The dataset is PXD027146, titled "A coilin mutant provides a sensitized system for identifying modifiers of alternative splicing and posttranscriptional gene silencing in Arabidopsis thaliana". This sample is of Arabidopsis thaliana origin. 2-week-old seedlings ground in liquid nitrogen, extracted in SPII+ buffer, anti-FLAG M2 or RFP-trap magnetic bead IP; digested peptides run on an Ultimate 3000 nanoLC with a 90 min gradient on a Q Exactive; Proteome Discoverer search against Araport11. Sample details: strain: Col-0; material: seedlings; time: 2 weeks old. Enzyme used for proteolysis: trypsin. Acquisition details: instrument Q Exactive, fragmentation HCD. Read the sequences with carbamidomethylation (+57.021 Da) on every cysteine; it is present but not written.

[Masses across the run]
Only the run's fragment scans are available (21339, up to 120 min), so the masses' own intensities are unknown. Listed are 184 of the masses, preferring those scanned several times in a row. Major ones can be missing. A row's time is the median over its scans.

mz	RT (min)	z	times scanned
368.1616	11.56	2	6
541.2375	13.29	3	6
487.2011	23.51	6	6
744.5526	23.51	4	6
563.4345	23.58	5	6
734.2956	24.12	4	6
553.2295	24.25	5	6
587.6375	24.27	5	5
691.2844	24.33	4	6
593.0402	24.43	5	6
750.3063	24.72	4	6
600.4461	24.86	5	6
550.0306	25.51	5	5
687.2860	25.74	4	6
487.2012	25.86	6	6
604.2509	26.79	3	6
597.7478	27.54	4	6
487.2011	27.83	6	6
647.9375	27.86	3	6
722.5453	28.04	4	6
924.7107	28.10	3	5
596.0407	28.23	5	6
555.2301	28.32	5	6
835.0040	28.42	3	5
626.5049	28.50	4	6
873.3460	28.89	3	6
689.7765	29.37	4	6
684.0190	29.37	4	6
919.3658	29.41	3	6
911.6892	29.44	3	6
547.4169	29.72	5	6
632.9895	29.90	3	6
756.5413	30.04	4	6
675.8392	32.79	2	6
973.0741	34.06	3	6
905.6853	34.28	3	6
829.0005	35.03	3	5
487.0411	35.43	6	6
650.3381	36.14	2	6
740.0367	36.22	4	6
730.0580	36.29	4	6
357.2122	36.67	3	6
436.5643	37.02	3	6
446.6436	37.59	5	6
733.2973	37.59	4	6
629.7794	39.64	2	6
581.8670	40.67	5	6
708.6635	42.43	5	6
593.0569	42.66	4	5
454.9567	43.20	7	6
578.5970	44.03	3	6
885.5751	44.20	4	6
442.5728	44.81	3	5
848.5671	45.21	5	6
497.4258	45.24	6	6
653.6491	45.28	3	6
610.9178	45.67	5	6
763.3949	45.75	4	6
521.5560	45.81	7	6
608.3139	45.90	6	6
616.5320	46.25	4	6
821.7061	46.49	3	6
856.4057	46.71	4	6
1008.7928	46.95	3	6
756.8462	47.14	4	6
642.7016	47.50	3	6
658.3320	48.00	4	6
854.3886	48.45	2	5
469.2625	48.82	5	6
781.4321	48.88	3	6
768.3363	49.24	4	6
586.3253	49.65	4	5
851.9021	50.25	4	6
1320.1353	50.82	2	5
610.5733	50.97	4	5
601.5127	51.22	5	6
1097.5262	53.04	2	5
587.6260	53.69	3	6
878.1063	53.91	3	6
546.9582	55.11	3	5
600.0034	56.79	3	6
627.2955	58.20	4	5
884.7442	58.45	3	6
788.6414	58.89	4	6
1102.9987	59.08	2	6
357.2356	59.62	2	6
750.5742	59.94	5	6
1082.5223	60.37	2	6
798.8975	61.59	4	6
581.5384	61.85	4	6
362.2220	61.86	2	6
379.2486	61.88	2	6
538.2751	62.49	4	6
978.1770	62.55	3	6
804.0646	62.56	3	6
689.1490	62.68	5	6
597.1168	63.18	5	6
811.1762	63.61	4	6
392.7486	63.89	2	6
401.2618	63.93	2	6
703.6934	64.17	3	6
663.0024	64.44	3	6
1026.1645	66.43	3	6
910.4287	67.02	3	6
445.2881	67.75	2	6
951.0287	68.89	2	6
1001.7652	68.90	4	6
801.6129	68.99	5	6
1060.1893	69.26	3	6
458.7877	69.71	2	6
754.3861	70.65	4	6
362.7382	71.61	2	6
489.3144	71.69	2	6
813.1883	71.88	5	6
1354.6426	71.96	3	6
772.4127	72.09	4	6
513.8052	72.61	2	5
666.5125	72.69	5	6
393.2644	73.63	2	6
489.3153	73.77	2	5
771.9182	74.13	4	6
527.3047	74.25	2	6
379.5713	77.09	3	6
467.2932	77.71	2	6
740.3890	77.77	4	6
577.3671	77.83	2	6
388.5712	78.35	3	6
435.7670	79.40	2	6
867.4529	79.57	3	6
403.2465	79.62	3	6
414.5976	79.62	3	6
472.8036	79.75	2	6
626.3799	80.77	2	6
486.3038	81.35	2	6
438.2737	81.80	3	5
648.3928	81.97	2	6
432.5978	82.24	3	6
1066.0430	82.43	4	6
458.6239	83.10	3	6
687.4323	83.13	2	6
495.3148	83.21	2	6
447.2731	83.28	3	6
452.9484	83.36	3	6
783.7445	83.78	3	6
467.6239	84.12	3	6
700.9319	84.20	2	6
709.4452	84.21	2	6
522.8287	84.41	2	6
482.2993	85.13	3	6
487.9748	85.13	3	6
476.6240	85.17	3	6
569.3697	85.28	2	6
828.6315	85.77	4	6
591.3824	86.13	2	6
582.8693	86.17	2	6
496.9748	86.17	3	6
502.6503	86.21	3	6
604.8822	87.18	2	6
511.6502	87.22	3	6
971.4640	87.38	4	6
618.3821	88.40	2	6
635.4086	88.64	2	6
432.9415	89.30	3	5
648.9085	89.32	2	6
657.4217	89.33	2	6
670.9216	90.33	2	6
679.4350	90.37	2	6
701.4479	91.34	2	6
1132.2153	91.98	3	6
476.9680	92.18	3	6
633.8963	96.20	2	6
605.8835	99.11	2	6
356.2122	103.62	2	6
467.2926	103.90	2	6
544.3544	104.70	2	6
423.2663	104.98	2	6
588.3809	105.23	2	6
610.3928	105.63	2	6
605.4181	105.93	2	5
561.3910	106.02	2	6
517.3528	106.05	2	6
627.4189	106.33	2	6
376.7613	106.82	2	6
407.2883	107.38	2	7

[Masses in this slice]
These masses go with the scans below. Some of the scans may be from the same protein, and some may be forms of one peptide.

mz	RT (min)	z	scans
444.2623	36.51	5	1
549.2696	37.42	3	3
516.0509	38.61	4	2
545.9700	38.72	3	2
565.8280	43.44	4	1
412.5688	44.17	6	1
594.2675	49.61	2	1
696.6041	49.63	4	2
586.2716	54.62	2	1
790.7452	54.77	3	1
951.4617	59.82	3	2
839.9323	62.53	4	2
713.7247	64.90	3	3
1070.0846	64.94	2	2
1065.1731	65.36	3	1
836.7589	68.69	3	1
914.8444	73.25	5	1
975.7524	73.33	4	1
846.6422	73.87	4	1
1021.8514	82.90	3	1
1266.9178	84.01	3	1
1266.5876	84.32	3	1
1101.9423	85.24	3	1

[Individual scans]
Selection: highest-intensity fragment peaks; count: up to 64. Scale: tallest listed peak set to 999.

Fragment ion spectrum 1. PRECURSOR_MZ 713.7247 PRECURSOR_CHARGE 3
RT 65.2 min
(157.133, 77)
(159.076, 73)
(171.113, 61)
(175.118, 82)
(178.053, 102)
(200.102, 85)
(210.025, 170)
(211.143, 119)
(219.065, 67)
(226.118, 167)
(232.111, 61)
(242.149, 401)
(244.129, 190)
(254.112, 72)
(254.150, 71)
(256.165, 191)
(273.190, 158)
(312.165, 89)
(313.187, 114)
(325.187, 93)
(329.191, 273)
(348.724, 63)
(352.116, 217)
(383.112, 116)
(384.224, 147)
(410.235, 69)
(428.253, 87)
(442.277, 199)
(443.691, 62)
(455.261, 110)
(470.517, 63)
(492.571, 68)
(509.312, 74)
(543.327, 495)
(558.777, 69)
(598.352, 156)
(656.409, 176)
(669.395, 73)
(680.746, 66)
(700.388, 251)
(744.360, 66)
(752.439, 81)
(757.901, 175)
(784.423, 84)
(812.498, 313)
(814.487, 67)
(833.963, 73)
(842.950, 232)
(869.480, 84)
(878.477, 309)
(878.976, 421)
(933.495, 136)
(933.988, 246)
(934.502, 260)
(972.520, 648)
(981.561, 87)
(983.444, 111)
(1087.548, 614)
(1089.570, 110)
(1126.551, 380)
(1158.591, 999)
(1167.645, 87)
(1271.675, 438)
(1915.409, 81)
Annotated peaks: y1 +R at 175.118, y3 +GP at 329.191, y4 +L at 442.277, y5 +T at 543.327, y6 +L at 656.409, y8 +VG at 812.498, y9 +C at 972.520, y10 +D at 1087.548, y11 +A at 1158.591, y12 +L at 1271.675, y13 2+ +K at 700.388, y14 2+ +D at 757.901, y16 2+ +GI at 842.950, y17 2+ +A at 878.477, b3 +AAL at 256.165, b4 +Q at 384.224, b5 +A at 455.261, b10 at 981.561, b12 +AD at 1167.645, b19 2+ at 934.502, y3-NH3 at 312.165, y17-H2O 2+ at 869.480, y18-H2O 2+ at 933.495, y18-NH3 2+ at 933.988, int(GI) at 171.113, int(QA) at 200.102, int(LQ) at 242.149, int(DK) at 244.129, int(ALQ) at 313.187, int(DKLA) at 428.253, y17 2+ M+1 at 878.976
Candidate: AALQAGIDKLADCVGLTLGPR (99%)
Source protein: Chaperonin 60 subunit alpha 1, chloroplastic (CPN60A1, P21238)

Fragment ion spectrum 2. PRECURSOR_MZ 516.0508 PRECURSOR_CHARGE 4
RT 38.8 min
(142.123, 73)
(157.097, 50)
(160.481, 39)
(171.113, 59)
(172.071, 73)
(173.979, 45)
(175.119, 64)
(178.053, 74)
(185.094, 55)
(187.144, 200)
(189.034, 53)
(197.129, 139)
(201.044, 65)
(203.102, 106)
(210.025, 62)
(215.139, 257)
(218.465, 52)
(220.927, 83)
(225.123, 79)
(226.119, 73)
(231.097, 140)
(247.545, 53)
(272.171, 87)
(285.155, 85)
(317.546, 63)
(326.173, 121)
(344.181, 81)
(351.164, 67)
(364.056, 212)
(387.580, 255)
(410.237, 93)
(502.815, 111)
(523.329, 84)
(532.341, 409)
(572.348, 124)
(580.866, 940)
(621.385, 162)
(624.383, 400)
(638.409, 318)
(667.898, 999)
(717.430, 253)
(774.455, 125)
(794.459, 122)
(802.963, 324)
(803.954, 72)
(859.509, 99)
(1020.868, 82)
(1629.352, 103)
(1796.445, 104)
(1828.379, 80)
Annotated peaks: y1 +R at 175.119, y2 +P at 272.171, y5 +PLR at 638.409, y9 2+ at 532.341, y10 2+ +P at 580.866, y10 3+ at 387.580, y11 2+ +S at 624.383, y12 2+ +S at 667.898, y13 2+ +V at 717.430, y14 2+ +N at 774.455, y15 2+ +G at 802.963, y16 2+ +L at 859.509, b2 +IT at 215.139, b3 +E at 344.181, y5-NH3 at 621.385, y10-NH3 2+ at 572.348, y15-NH3 2+ at 794.459, b2-H2O at 197.129, b3-H2O at 326.173, a2 at 187.144, int(SP-CO) at 157.097, int(LG) at 171.113, int(GN) at 172.071, int(SP) at 185.094, int(TE-CO) at 203.102, int(TE) at 231.097, int(LGN) at 285.155, int(PPSK) at 410.237
Candidate: ITELGNVSSPPSKIPLRPR (99%)
Source protein: F18O14.25 (Q9LN45)

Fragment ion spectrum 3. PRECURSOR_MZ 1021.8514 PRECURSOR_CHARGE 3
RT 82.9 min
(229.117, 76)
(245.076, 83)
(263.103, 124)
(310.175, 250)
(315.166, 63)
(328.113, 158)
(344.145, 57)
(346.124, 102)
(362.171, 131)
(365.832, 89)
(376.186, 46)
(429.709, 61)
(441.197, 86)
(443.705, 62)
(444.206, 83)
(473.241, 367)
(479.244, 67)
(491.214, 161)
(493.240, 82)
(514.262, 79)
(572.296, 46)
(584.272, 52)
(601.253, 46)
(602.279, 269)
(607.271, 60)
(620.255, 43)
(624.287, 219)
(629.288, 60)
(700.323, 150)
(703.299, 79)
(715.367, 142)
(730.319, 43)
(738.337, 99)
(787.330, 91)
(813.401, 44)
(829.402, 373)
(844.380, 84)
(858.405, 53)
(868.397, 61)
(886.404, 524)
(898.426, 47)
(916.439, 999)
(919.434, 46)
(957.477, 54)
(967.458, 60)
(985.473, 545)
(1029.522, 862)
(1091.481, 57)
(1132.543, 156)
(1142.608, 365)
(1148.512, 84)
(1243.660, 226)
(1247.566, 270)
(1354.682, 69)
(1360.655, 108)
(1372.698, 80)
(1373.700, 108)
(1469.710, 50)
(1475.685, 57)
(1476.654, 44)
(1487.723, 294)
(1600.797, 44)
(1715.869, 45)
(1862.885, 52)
Annotated peaks: no ion series assigned
Candidate: not identified

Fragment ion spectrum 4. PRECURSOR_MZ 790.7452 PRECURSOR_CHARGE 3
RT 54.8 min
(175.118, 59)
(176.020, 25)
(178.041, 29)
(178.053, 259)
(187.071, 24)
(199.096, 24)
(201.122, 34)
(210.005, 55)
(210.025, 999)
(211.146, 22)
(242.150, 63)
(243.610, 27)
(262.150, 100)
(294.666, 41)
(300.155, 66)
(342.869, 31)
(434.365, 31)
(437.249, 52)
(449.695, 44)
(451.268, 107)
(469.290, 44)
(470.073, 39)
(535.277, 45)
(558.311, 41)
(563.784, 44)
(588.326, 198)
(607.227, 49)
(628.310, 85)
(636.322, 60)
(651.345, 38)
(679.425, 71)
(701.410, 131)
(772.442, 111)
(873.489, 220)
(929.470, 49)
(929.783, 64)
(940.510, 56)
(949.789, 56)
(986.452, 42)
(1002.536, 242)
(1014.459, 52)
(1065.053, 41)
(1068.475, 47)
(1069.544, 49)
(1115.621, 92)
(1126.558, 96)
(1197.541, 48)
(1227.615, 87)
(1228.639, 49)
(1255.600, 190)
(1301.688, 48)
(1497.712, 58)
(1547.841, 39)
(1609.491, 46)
Annotated peaks: y1 +R at 175.118, y3 +YL at 451.268, y4 +H at 588.326, y4 2+ at 294.666, y5 +I at 701.410, y6 +A at 772.442, y7 +T at 873.489, y7 2+ at 437.249, y8 +E at 1002.536, y9 +L at 1115.621, y9 2+ at 558.311, y11 +GE at 1301.688, y11 2+ at 651.345, y18 2+ at 1065.053, b2 +IQ at 242.150, b4 +AR at 469.290, b6 +PL at 679.425, b8 +TC at 940.510, b9 +E at 1069.544, b9 2+ at 535.277, b10 +G at 1126.558, b10 2+ at 563.784, b11 +E at 1255.600, b11 2+ at 628.310, b13 +LE at 1497.712, y10-NH3 at 1227.615, int(EG) at 187.071, int(GEL) at 300.155
Candidate: IQARPLTCEGELETAIHYLR (99%)
Source protein: F18O14.25 (Q9LN45)

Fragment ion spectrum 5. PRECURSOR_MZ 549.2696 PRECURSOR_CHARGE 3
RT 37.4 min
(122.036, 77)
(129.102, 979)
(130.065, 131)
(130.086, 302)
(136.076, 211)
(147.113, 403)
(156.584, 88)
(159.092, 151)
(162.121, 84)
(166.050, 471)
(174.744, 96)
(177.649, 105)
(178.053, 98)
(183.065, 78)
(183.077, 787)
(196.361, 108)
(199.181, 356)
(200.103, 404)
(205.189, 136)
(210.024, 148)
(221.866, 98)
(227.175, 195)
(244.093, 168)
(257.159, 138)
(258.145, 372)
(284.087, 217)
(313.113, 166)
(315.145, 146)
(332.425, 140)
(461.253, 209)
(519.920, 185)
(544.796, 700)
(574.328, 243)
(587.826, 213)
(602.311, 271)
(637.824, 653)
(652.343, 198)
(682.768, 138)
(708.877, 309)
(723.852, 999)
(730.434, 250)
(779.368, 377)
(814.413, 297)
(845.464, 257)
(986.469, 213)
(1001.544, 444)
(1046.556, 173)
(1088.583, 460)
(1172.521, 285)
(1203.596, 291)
Annotated peaks: y1 +K at 147.113, y3 +WQ at 461.253, y4 +L at 574.328, y5 +R at 730.434, y6 +D at 845.464, y8 +GV at 1001.544, y9 +S at 1088.583, y9 2+ at 544.796, y10 2+ +D at 602.311, y11 2+ +A at 637.824, y13 2+ +GD at 723.852, b2 +AQ at 200.103, y1-H2O at 129.102, y1-NH3 at 130.086, y2-H2O at 257.159, y2-NH3 at 258.145, y14-NH3 2+ at 779.368, b2-NH3 at 183.077, int(GDA) at 244.093, int(WQ) at 315.145, imm(W) at 159.092
Candidate: AQGDADSGVDRLWQK (99%)
Source protein: Small ribosomal subunit protein eS21z (RPS21B, Q9M337) (or a close relative)

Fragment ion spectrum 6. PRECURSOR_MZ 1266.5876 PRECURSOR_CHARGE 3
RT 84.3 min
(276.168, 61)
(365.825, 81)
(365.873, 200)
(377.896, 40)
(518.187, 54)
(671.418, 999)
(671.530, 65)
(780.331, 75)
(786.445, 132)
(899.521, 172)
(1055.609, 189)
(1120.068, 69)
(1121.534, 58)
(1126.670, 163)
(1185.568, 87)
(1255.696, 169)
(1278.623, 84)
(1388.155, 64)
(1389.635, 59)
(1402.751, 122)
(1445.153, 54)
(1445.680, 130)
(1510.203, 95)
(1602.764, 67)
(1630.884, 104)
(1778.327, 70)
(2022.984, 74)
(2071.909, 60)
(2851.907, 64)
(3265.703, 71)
Annotated peaks: y2 +TR at 276.168, y6 at 671.418, y7 +D at 786.445, y8 +I at 899.521, y10 +GV at 1055.609, y11 +A at 1126.670, y12 +E at 1255.696, y13 +F at 1402.751, y20 2+ at 1120.068, y21 2+ +M at 1185.568, y25 2+ at 1388.155, y28 2+ +WEN at 1602.764, b6 at 780.331, int(SDWE) at 518.187
Candidate: IMFSDWENGYNAMTDTYENLFEAGVIDPAKVTR (90%)
Source protein: Chaperonin 60 subunit alpha 1, chloroplastic (CPN60A1, P21238)

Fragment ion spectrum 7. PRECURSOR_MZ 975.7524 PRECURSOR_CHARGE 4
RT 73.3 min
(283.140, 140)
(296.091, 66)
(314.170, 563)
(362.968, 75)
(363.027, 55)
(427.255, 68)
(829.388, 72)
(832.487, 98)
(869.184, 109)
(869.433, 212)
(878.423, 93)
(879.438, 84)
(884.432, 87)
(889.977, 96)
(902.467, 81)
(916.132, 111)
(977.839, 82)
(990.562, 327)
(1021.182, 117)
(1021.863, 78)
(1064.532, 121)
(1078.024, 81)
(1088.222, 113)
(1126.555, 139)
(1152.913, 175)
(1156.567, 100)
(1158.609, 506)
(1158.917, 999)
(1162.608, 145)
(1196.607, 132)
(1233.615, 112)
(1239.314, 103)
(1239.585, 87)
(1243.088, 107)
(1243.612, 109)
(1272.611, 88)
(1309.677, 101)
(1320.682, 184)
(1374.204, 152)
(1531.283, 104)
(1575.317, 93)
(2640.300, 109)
Annotated peaks: y8 at 832.487, y10 +GT at 990.562, y12 +GD at 1162.608, y14 +SA at 1320.682, y26 2+ at 1309.677, y28 3+ +GA at 916.132, y30 3+ +NA at 977.839, y32 3+ +ME at 1064.532, y33 3+ +A at 1088.222, y37 3+ at 1239.314, b3 +AIE at 314.170, b4 +L at 427.255, int(PNA) at 283.140
Candidate: AIELPNAMENAGAALIREVASKTNDSAGDGTTTASILAR (90%)
Source protein: Chaperonin 60 subunit alpha 1, chloroplastic (CPN60A1, P21238)

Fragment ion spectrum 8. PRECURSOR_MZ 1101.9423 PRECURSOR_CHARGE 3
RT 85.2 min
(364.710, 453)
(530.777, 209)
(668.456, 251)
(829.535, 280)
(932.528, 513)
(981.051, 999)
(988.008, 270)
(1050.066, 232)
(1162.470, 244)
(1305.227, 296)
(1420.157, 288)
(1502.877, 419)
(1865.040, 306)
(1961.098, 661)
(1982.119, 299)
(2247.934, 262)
Annotated peaks: y7 at 829.535, y16 2+ at 932.528, y17 +P at 1961.098, y17 2+ at 981.051, y23 2+ at 1305.227
Candidate: NADPLLAALIDVHPPPTFESFKTPFLALIR (60%)
Source protein: F18O14.25 (Q9LN45), if the peptide is right

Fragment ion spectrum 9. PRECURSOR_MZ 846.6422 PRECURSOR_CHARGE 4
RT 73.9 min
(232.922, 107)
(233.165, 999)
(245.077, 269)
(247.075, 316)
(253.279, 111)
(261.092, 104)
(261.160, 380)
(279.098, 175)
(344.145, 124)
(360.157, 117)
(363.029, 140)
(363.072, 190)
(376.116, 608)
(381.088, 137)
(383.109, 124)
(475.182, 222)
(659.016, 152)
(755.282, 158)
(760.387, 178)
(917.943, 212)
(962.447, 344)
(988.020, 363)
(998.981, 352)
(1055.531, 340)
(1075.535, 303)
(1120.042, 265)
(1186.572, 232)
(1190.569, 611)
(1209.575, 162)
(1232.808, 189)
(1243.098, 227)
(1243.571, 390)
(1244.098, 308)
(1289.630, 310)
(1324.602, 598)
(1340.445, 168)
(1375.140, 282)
Annotated peaks: y6 at 760.387, y8 +SD at 962.447, y9 +I at 1075.535, y10 +D at 1190.569, y11 +V at 1289.630, y16 2+ at 998.981, y17 2+ +L at 1055.531, y18 2+ +E at 1120.042, y20 2+ +DM at 1243.098, y21 2+ +Y at 1324.602, b2 +FI at 261.160, a2 at 233.165, int(DE) at 245.077, int(MD) at 247.075, int(ME) at 261.092, int(YD) at 279.098, int(DEV) at 344.145, int(IMD) at 360.157, int(MDE) at 376.116, int(MDEV) at 475.182
Candidate: FIMDEVYDMELYEWTKVDISDEAQKER as its M+1 isotope (90%)
Source protein: Probable elongation factor 1-gamma 2 (At1g57720, Q9FVT2) (or a close relative)

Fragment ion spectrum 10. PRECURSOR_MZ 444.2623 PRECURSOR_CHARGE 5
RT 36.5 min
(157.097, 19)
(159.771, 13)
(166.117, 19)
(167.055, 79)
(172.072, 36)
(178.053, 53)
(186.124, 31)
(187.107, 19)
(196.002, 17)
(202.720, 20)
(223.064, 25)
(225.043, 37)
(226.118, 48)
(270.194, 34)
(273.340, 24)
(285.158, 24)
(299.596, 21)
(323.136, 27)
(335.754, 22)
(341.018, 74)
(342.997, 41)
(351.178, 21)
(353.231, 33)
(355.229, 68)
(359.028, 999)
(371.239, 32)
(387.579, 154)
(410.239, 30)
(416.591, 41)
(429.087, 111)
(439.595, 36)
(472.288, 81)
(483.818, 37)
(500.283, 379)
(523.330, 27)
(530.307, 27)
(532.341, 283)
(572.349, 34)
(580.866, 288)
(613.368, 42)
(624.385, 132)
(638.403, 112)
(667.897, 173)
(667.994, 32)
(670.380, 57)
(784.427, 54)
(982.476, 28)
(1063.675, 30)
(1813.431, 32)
Relative to scan 2, the neutral mass is about 156.10 Da heavier. Recurring here: scan 2's y5, y9 2+, y10 2+, y10 3+, y11 2+ and y12 2+. Moved by the same mass: that scan's b2 to 371.239 (b3 here), b3 to 500.283 (b4 here).
Annotated peaks: y5 at 638.403, y8 2+ +SKI at 483.818, y9 +P at 1063.675, y9 2+ at 532.341, y9 3+ at 355.229, y10 2+ +P at 580.866, y10 3+ at 387.579, y11 2+ +S at 624.385, y11 3+ at 416.591, y12 2+ +S at 667.897, b2 +RI at 270.194, b3 +T at 371.239, b3 2+ at 186.124, b4 +E at 500.283, b5 +L at 613.368, b6 +G at 670.380, b7 +N at 784.427, y9-H2O 2+ at 523.330, y10-NH3 2+ at 572.349, b3-H2O at 353.231, a4 at 472.288, int(GN) at 172.072, int(VS) at 187.107, int(PPSK) at 410.239
Candidate: RITELGNVSSPPSKIPLRPR (99%)
Source protein: F18O14.25 (Q9LN45)

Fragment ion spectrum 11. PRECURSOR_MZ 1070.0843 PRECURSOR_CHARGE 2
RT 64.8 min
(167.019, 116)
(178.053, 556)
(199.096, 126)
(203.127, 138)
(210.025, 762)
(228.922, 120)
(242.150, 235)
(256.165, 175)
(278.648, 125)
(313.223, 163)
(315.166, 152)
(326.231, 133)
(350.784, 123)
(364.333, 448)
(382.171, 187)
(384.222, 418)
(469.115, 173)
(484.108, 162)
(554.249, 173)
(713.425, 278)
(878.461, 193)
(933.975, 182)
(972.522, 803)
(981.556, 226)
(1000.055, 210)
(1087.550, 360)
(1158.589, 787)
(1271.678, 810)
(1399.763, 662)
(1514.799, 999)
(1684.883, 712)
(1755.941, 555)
Same neutral mass as scan 1, at another charge and at about the same time. The peaks in common include that scan's b3, b4, b10, y9, y10, y11, y12 and y17 2+.
Annotated peaks: y7 at 713.425, y9 +CV at 972.522, y10 +D at 1087.550, y11 +A at 1158.589, y12 +L at 1271.678, y13 +K at 1399.763, y14 +D at 1514.799, y16 +GI at 1684.883, y17 +A at 1755.941, y17 2+ at 878.461, b3 +AAL at 256.165, b4 +Q at 384.222, b10 at 981.556, y18-NH3 2+ at 933.975, int(LQ) at 242.150, int(KLA) at 313.223
Candidate: AALQAGIDKLADCVGLTLGPR (99%)
Source protein: Chaperonin 60 subunit alpha 1, chloroplastic (CPN60A1, P21238)

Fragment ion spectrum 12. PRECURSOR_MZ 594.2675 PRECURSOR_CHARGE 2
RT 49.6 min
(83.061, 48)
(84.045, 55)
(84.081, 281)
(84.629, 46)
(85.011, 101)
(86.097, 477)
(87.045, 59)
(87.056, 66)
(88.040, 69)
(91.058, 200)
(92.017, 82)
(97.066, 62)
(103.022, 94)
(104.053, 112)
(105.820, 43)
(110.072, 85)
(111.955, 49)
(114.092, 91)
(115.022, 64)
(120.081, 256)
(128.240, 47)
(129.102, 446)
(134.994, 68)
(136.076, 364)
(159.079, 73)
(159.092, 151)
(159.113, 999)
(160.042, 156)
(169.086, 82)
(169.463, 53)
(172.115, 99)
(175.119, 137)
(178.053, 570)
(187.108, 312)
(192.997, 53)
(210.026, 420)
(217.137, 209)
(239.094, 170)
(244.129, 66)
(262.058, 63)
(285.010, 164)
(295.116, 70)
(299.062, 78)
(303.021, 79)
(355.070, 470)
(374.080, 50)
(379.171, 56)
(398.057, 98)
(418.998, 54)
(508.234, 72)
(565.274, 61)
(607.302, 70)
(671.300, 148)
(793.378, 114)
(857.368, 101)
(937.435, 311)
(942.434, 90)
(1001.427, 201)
Annotated peaks: y1 +R at 175.119, y3 +M(ox)W at 508.234, y4 +Y at 671.300, y5 +W at 857.368, y7 +GS at 1001.427, b2 +SV at 187.108, b3 +G at 244.129, y4-CH4SO at 607.302, y5-CH4SO at 793.378, y7-CH4SO at 937.435, a2 at 159.113, imm(M) at 104.053, imm(Y) at 136.076, imm(W) at 159.092
Candidate: SVGSWYM(ox)WR (98%)
Source protein: F18O14.25 (Q9LN45)

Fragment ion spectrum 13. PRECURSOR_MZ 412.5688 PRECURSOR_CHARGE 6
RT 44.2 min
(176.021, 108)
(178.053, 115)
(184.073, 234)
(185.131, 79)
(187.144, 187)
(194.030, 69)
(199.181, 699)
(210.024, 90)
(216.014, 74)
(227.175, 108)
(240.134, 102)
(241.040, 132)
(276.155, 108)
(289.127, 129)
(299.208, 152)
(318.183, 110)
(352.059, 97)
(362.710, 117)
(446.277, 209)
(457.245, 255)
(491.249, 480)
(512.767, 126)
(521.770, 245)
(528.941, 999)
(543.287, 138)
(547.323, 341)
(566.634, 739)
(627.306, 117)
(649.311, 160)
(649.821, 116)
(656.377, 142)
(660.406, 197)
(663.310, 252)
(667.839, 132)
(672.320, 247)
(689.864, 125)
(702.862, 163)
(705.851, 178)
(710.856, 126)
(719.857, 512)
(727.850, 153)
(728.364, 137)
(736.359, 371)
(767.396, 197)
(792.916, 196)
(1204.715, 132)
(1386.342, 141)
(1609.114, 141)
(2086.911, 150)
Annotated peaks: no ion series assigned
Candidate: no reliable match

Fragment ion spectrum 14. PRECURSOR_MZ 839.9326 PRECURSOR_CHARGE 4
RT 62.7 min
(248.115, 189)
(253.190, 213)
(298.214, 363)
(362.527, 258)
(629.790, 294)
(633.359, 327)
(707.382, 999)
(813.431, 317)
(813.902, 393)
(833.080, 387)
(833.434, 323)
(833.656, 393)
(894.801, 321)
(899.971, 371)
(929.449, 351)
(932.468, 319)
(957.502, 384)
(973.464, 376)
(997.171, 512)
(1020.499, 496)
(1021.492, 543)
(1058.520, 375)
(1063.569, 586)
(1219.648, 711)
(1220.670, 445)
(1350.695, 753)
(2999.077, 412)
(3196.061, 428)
Annotated peaks: y5 at 633.359, y9 at 1063.569, y11 +GV at 1219.648, y12 +M at 1350.695, y14 2+ +FQ at 813.431, y22 3+ at 833.080, y28 3+ at 1020.499, b3 +ALI at 298.214
Candidate: ALIAAEYAGVKIEESADFQMGVTNKSPEFLK (60%)
Source protein: Probable elongation factor 1-gamma 2 (At1g57720, Q9FVT2), if the peptide is right

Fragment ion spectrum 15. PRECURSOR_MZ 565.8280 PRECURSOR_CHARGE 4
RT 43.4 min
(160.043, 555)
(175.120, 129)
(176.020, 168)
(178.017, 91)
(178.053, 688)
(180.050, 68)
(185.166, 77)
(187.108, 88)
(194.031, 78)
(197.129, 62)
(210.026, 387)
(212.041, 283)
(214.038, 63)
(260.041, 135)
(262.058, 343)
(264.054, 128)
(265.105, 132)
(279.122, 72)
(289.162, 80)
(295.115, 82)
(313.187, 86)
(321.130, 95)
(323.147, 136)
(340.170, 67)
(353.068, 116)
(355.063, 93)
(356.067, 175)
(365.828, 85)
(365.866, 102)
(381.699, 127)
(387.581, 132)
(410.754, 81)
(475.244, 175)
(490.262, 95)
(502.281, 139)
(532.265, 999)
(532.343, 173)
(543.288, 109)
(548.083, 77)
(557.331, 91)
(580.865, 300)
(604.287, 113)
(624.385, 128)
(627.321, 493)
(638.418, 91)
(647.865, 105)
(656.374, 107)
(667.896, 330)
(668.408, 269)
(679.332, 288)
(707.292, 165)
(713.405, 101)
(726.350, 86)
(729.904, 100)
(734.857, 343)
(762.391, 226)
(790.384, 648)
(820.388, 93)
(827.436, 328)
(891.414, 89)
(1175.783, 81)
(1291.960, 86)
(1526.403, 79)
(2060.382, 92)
Compared with scan 10, the neutral mass is about 43.01 Da heavier. Shared peaks include that scan's y5, y9 2+, y10 2+, y10 3+, y11 2+ and y12 2+. Moved by the same mass: scan 10's b4 to 543.288, b5 to 656.374, b6 to 713.405, b7 to 827.436.
Annotated peaks: y1 +R at 175.120, y5 at 638.418, y9 2+ at 532.343, y10 2+ +P at 580.865, y10 3+ at 387.581, y11 2+ +S at 624.385, y12 2+ +S at 667.896, b4 at 543.288, b5 +L at 656.374, b6 +G at 713.405, b7 +N at 827.436
Candidate: (carb)-RITELGNVSSPPSKIPLRPR (55%)
Source protein: F18O14.25 (Q9LN45), if the peptide is right

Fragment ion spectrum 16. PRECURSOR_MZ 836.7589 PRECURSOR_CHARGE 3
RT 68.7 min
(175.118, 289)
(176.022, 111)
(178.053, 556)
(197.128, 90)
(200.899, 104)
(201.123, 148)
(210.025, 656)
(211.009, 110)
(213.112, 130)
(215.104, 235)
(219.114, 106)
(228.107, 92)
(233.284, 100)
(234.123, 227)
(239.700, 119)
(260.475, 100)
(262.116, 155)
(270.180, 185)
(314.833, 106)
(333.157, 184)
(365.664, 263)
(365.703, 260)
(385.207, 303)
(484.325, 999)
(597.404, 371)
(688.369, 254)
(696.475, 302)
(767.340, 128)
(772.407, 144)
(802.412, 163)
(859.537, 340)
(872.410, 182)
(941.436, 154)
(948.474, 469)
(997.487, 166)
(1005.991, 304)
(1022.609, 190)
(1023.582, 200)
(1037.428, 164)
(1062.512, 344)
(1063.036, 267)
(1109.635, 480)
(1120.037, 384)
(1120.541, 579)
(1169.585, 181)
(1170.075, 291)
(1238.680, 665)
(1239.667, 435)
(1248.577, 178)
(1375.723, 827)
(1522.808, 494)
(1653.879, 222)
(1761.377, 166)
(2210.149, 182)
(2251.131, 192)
Annotated peaks: y1 +R at 175.118, y4 +PVI at 484.325, y5 +L at 597.404, y6 +V at 696.475, y7 +Y at 859.537, y8 +Y at 1022.609, y9 +S at 1109.635, y10 +E at 1238.680, y11 +H at 1375.723, y11 2+ at 688.369, y12 +F at 1522.808, y16 2+ at 948.474, y17 2+ +D at 1005.991, y18 2+ +I at 1062.512, y19 2+ +D at 1120.037, y20 2+ +V at 1169.585, b3 +AVV at 270.180, b4 +D at 385.207, y17-NH3 2+ at 997.487, int(PV) at 197.128, int(VD) at 215.104, y19 2+ M+1 at 1120.541
Candidate: AVVDIDGNAMFHESYYVLPVIR (99%)
Source protein: Kunitz trypsin inhibitor 4 (KTI4, Q8RXD5)

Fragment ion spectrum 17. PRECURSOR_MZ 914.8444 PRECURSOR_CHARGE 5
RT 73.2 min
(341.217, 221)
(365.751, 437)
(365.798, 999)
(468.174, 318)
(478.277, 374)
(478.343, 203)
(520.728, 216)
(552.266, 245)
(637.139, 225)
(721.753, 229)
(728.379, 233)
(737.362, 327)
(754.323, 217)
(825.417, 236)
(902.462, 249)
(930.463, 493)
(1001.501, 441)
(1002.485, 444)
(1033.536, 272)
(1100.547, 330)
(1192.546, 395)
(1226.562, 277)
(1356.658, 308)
Annotated peaks: y4 at 468.174, b3 +NII at 341.217, b4 +H at 478.277, b7 +GSD at 737.362, b12 at 1192.546, b11-H2O 2+ at 552.266, b18-H2O 2+ at 930.463
Candidate: NIIHGSDGPETAKDEISLWFKPQELVSYTSNSEKWLYGDN as its M+2 isotope (55%)
Source protein: Nucleoside diphosphate kinase III, chloroplastic/mitochondrial (NDPK3, O49203), if the peptide is right

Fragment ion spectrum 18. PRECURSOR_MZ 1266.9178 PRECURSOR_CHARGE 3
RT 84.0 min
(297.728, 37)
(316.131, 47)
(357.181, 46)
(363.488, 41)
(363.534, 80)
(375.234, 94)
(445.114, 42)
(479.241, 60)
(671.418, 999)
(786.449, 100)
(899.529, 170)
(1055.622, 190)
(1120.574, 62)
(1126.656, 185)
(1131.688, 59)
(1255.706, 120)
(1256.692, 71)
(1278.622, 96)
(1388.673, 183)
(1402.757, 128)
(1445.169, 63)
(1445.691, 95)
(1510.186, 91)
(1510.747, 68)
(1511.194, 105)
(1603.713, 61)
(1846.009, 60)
Annotated peaks: y3 +VTR at 375.234, y6 +PAK at 671.418, y7 +D at 786.449, y8 +I at 899.529, y10 +GV at 1055.622, y11 +A at 1126.656, y12 +E at 1255.706, y13 +F at 1402.757, y20 2+ at 1120.574, y23 2+ +NAM at 1278.622, y25 2+ +GY at 1388.673, y26 2+ +N at 1445.691, y27 2+ +E at 1510.186, b4 at 479.241, int(WE) at 316.131
Candidate: IMFSDWENGYNAMTDTYEN(deam)LFEAGVIDPAKVTR (40%); IMFSDWENGYN(deam)AMTDTYENLFEAGVIDPAKVTR (30%); IMFSDWEN(deam)GYNAMTDTYENLFEAGVIDPAKVTR (5%)
Source protein: Chaperonin 60 subunit alpha 1, chloroplastic (CPN60A1, P21238), if the peptide is right

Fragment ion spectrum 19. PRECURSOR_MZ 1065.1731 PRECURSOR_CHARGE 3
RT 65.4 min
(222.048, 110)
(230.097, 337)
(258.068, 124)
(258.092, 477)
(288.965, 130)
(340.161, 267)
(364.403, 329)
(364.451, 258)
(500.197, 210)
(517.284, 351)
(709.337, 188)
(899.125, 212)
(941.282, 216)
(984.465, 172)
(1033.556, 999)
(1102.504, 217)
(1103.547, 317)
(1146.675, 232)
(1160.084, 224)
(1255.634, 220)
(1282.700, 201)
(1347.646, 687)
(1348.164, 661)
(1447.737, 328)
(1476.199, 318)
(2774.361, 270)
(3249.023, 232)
Annotated peaks: y5 at 709.337, y8 +PVK at 1033.556, y8 2+ at 517.284, y12 at 1447.737, y19 2+ at 1103.547, y20 2+ +I at 1160.084, y23 2+ +PYD at 1347.646, y25 2+ +PC at 1476.199, y25 3+ at 984.465, b4 at 340.161, b5 +C at 500.197, int(PC-CO) at 230.097, int(PC) at 258.092
Candidate: GGQPCPYDIVQESSEVDEGIPVKFSNWR (90%)
Source protein: Kunitz trypsin inhibitor 4 (KTI4, Q8RXD5)

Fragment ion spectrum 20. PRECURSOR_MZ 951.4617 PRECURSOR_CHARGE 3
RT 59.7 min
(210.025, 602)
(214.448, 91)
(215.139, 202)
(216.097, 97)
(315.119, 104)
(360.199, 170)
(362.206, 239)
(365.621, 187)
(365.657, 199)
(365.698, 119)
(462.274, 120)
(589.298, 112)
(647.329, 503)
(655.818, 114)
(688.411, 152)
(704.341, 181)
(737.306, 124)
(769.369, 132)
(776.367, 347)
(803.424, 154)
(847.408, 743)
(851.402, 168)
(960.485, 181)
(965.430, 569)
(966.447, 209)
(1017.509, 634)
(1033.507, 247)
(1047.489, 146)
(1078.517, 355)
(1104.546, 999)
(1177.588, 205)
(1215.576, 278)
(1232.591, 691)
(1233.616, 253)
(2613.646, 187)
Annotated peaks: y3 +GQR at 360.199, y5 +WT at 647.329, y6 +E at 776.367, y7 +A at 847.408, y8 +L at 960.485, y9 +G at 1017.509, y10 +S at 1104.546, y11 +Q at 1232.591, b6 at 688.411, b7 +D at 803.424, b9 +TE at 1033.507, y11-NH3 at 1215.576, y18-NH3 2+ at 966.447, int(SQ) at 216.097
Candidate: FKAVELDTESDGSQIQSGLAEWTGQR (90%)
Source protein: Glutaredoxin-C2 (GRXC2, Q9FNE2)

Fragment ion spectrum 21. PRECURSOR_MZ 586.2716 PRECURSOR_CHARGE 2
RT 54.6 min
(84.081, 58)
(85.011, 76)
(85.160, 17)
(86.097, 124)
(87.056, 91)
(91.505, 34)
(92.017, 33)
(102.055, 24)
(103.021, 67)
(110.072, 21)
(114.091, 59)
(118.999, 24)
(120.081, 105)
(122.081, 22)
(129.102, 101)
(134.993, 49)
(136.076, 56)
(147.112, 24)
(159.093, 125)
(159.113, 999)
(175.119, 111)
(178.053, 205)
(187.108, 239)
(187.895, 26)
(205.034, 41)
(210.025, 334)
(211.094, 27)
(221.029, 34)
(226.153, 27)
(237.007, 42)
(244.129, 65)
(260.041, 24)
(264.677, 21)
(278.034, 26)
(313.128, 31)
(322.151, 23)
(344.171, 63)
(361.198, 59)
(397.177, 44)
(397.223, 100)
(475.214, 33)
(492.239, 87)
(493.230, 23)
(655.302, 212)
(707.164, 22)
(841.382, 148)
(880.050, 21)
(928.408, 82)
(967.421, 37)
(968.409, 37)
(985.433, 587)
Relative to scan 12, this peptide measures about 15.99 Da lighter. Recurring here: scan 12's b2, b3 and y1. Moved by the same mass: scan 12's y3 to 492.239, y4 to 655.302, y5 to 841.382, y7 to 985.433.
Annotated peaks: y1 +R at 175.119, y2 +W at 361.198, y3 +M at 492.239, y4 +Y at 655.302, y5 +W at 841.382, y6 +S at 928.408, y7 +G at 985.433, b2 +SV at 187.108, b3 +G at 244.129, y2-NH3 at 344.171, y3-NH3 at 475.214, y7-H2O at 967.421, y7-NH3 at 968.409, a2 at 159.113, imm(Y) at 136.076, imm(W) at 159.093
Candidate: SVGSWYMWR (99%)
Source protein: F18O14.25 (Q9LN45)

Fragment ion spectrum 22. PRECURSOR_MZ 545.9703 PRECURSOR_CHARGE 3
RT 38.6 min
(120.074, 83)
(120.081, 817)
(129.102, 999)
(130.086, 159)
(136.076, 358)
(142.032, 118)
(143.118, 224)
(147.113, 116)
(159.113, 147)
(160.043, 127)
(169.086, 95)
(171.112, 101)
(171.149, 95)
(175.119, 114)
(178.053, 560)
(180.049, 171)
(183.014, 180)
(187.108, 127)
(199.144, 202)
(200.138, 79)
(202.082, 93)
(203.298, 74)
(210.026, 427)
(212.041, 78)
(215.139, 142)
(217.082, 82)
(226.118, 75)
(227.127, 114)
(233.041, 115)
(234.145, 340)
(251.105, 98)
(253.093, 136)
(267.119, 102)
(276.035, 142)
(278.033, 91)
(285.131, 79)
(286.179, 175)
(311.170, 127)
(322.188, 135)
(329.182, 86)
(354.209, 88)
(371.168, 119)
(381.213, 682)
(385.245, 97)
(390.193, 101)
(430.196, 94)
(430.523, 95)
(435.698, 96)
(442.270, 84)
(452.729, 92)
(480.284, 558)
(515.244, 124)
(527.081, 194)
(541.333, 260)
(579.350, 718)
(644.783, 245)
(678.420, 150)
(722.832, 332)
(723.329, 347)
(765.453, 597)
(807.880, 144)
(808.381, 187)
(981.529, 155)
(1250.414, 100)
Annotated peaks: y1 +K at 147.113, y2 +S at 234.145, y3 +F at 381.213, y4 +V at 480.284, y5 +V at 579.350, y6 +V at 678.420, y7 +S at 765.453, y9 +SE at 981.529, b2 +AK at 200.138, b3 +E at 329.182, b4 +I at 442.270, b5 +V at 541.333, y1-H2O at 129.102, y1-NH3 at 130.086, b3-H2O at 311.170, int(SVV) at 286.179, int(SVVV) at 385.245, int(VNSE) at 430.196, imm(F) at 120.081
Candidate: AKEIVNSESVVVFSK (99%)
Source protein: Glutaredoxin-C2 (GRXC2, Q9FNE2)

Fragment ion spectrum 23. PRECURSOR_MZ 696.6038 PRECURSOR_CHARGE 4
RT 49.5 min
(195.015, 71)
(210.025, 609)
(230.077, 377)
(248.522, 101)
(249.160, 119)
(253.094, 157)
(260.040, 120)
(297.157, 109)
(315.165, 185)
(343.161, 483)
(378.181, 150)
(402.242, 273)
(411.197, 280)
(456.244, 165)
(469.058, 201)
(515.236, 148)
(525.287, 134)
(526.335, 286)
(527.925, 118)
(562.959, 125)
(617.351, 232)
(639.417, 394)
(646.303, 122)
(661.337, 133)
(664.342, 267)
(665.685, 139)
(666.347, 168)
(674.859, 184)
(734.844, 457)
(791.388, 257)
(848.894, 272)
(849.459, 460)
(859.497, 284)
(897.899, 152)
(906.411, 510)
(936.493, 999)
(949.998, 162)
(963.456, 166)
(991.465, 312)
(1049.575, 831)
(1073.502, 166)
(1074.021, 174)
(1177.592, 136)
Annotated peaks: y3 +CAK at 378.181, y4 +H at 515.236, y12 2+ at 734.844, y13 2+ +L at 791.388, y13 3+ at 527.925, y14 2+ +D at 848.894, y15 2+ +D at 906.411, y17 2+ +GL at 991.465, b5 at 526.335, b6 +L at 639.417, b8 +YG at 859.497, y15-NH3 2+ at 897.899
Candidate: KGVQLLYGLDDLPRPSQMEQHCAK (90%)
Source protein: F18O14.25 (Q9LN45)

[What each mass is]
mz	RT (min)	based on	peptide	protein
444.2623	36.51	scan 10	RITELGNVSSPPSKIPLRPR	F18O14.25 (Q9LN45)
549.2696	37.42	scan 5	AQGDADSGVDRLWQK	RPS21B (or a close relative)
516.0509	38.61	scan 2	ITELGNVSSPPSKIPLRPR	F18O14.25 (Q9LN45)
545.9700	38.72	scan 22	AKEIVNSESVVVFSK	GRXC2
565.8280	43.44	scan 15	(carb)-RITELGNVSSPPSKIPLRPR (uncertain)	F18O14.25 (Q9LN45), if the peptide is right
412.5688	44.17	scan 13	not assigned	-
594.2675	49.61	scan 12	SVGSWYM(ox)WR	F18O14.25 (Q9LN45)
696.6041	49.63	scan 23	KGVQLLYGLDDLPRPSQMEQHCAK	F18O14.25 (Q9LN45)
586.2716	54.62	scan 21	SVGSWYMWR	F18O14.25 (Q9LN45)
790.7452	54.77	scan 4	IQARPLTCEGELETAIHYLR	F18O14.25 (Q9LN45)
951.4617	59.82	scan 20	FKAVELDTESDGSQIQSGLAEWTGQR	GRXC2
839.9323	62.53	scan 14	ALIAAEYAGVKIEESADFQMGVTNKSPEFLK (uncertain)	At1g57720, if the peptide is right
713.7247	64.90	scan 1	AALQAGIDKLADCVGLTLGPR	CPN60A1
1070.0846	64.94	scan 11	AALQAGIDKLADCVGLTLGPR	CPN60A1
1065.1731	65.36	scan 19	GGQPCPYDIVQESSEVDEGIPVKFSNWR	KTI4
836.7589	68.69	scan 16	AVVDIDGNAMFHESYYVLPVIR	KTI4
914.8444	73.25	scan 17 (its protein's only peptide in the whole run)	NIIHGSDGPETAKDEISLWFKPQELVSYTSNSEKWLYGDN as its M+2 isotope (uncertain)	NDPK3, if the peptide is right (rests on one peptide)
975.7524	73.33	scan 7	AIELPNAMENAGAALIREVASKTNDSAGDGTTTASILAR	CPN60A1
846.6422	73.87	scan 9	FIMDEVYDMELYEWTKVDISDEAQKER as its M+1 isotope	At1g57720 (or a close relative)
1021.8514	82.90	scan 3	not assigned	-
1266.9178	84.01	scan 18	IMFSDWENGYNAMTDTYEN(deam)LFEAGVIDPAKVTR (only a guess)	CPN60A1, if the peptide is right
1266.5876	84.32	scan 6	IMFSDWENGYNAMTDTYENLFEAGVIDPAKVTR	CPN60A1
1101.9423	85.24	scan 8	NADPLLAALIDVHPPPTFESFKTPFLALIR (uncertain)	F18O14.25 (Q9LN45), if the peptide is right

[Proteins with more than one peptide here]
- Scans 1, 6, 7 and 11: 3 peptides of Chaperonin 60 subunit alpha 1, chloroplastic (CPN60A1, P21238). These scans cover residues 59-79, 103-141 and 515-547 of its 586 residues. Scan 18 may belong here too.
- Scans 2, 4, 10, 12, 21 and 23: 5 peptides of F18O14.25 (Q9LN45). These scans cover residues 56-75, 128-147, 295-318 and 324-332 of its 1314 residues. Scans 8 and 15 may belong here too.
- Scans 16 and 19: 2 peptides of Kunitz trypsin inhibitor 4 (KTI4, Q8RXD5). These scans cover residues 29-50 and 62-89 of its 215 residues.
- Scans 20 and 22: 2 peptides of Glutaredoxin-C2 (GRXC2, Q9FNE2). These scans cover residues 6-20 and 40-65 of its 111 residues.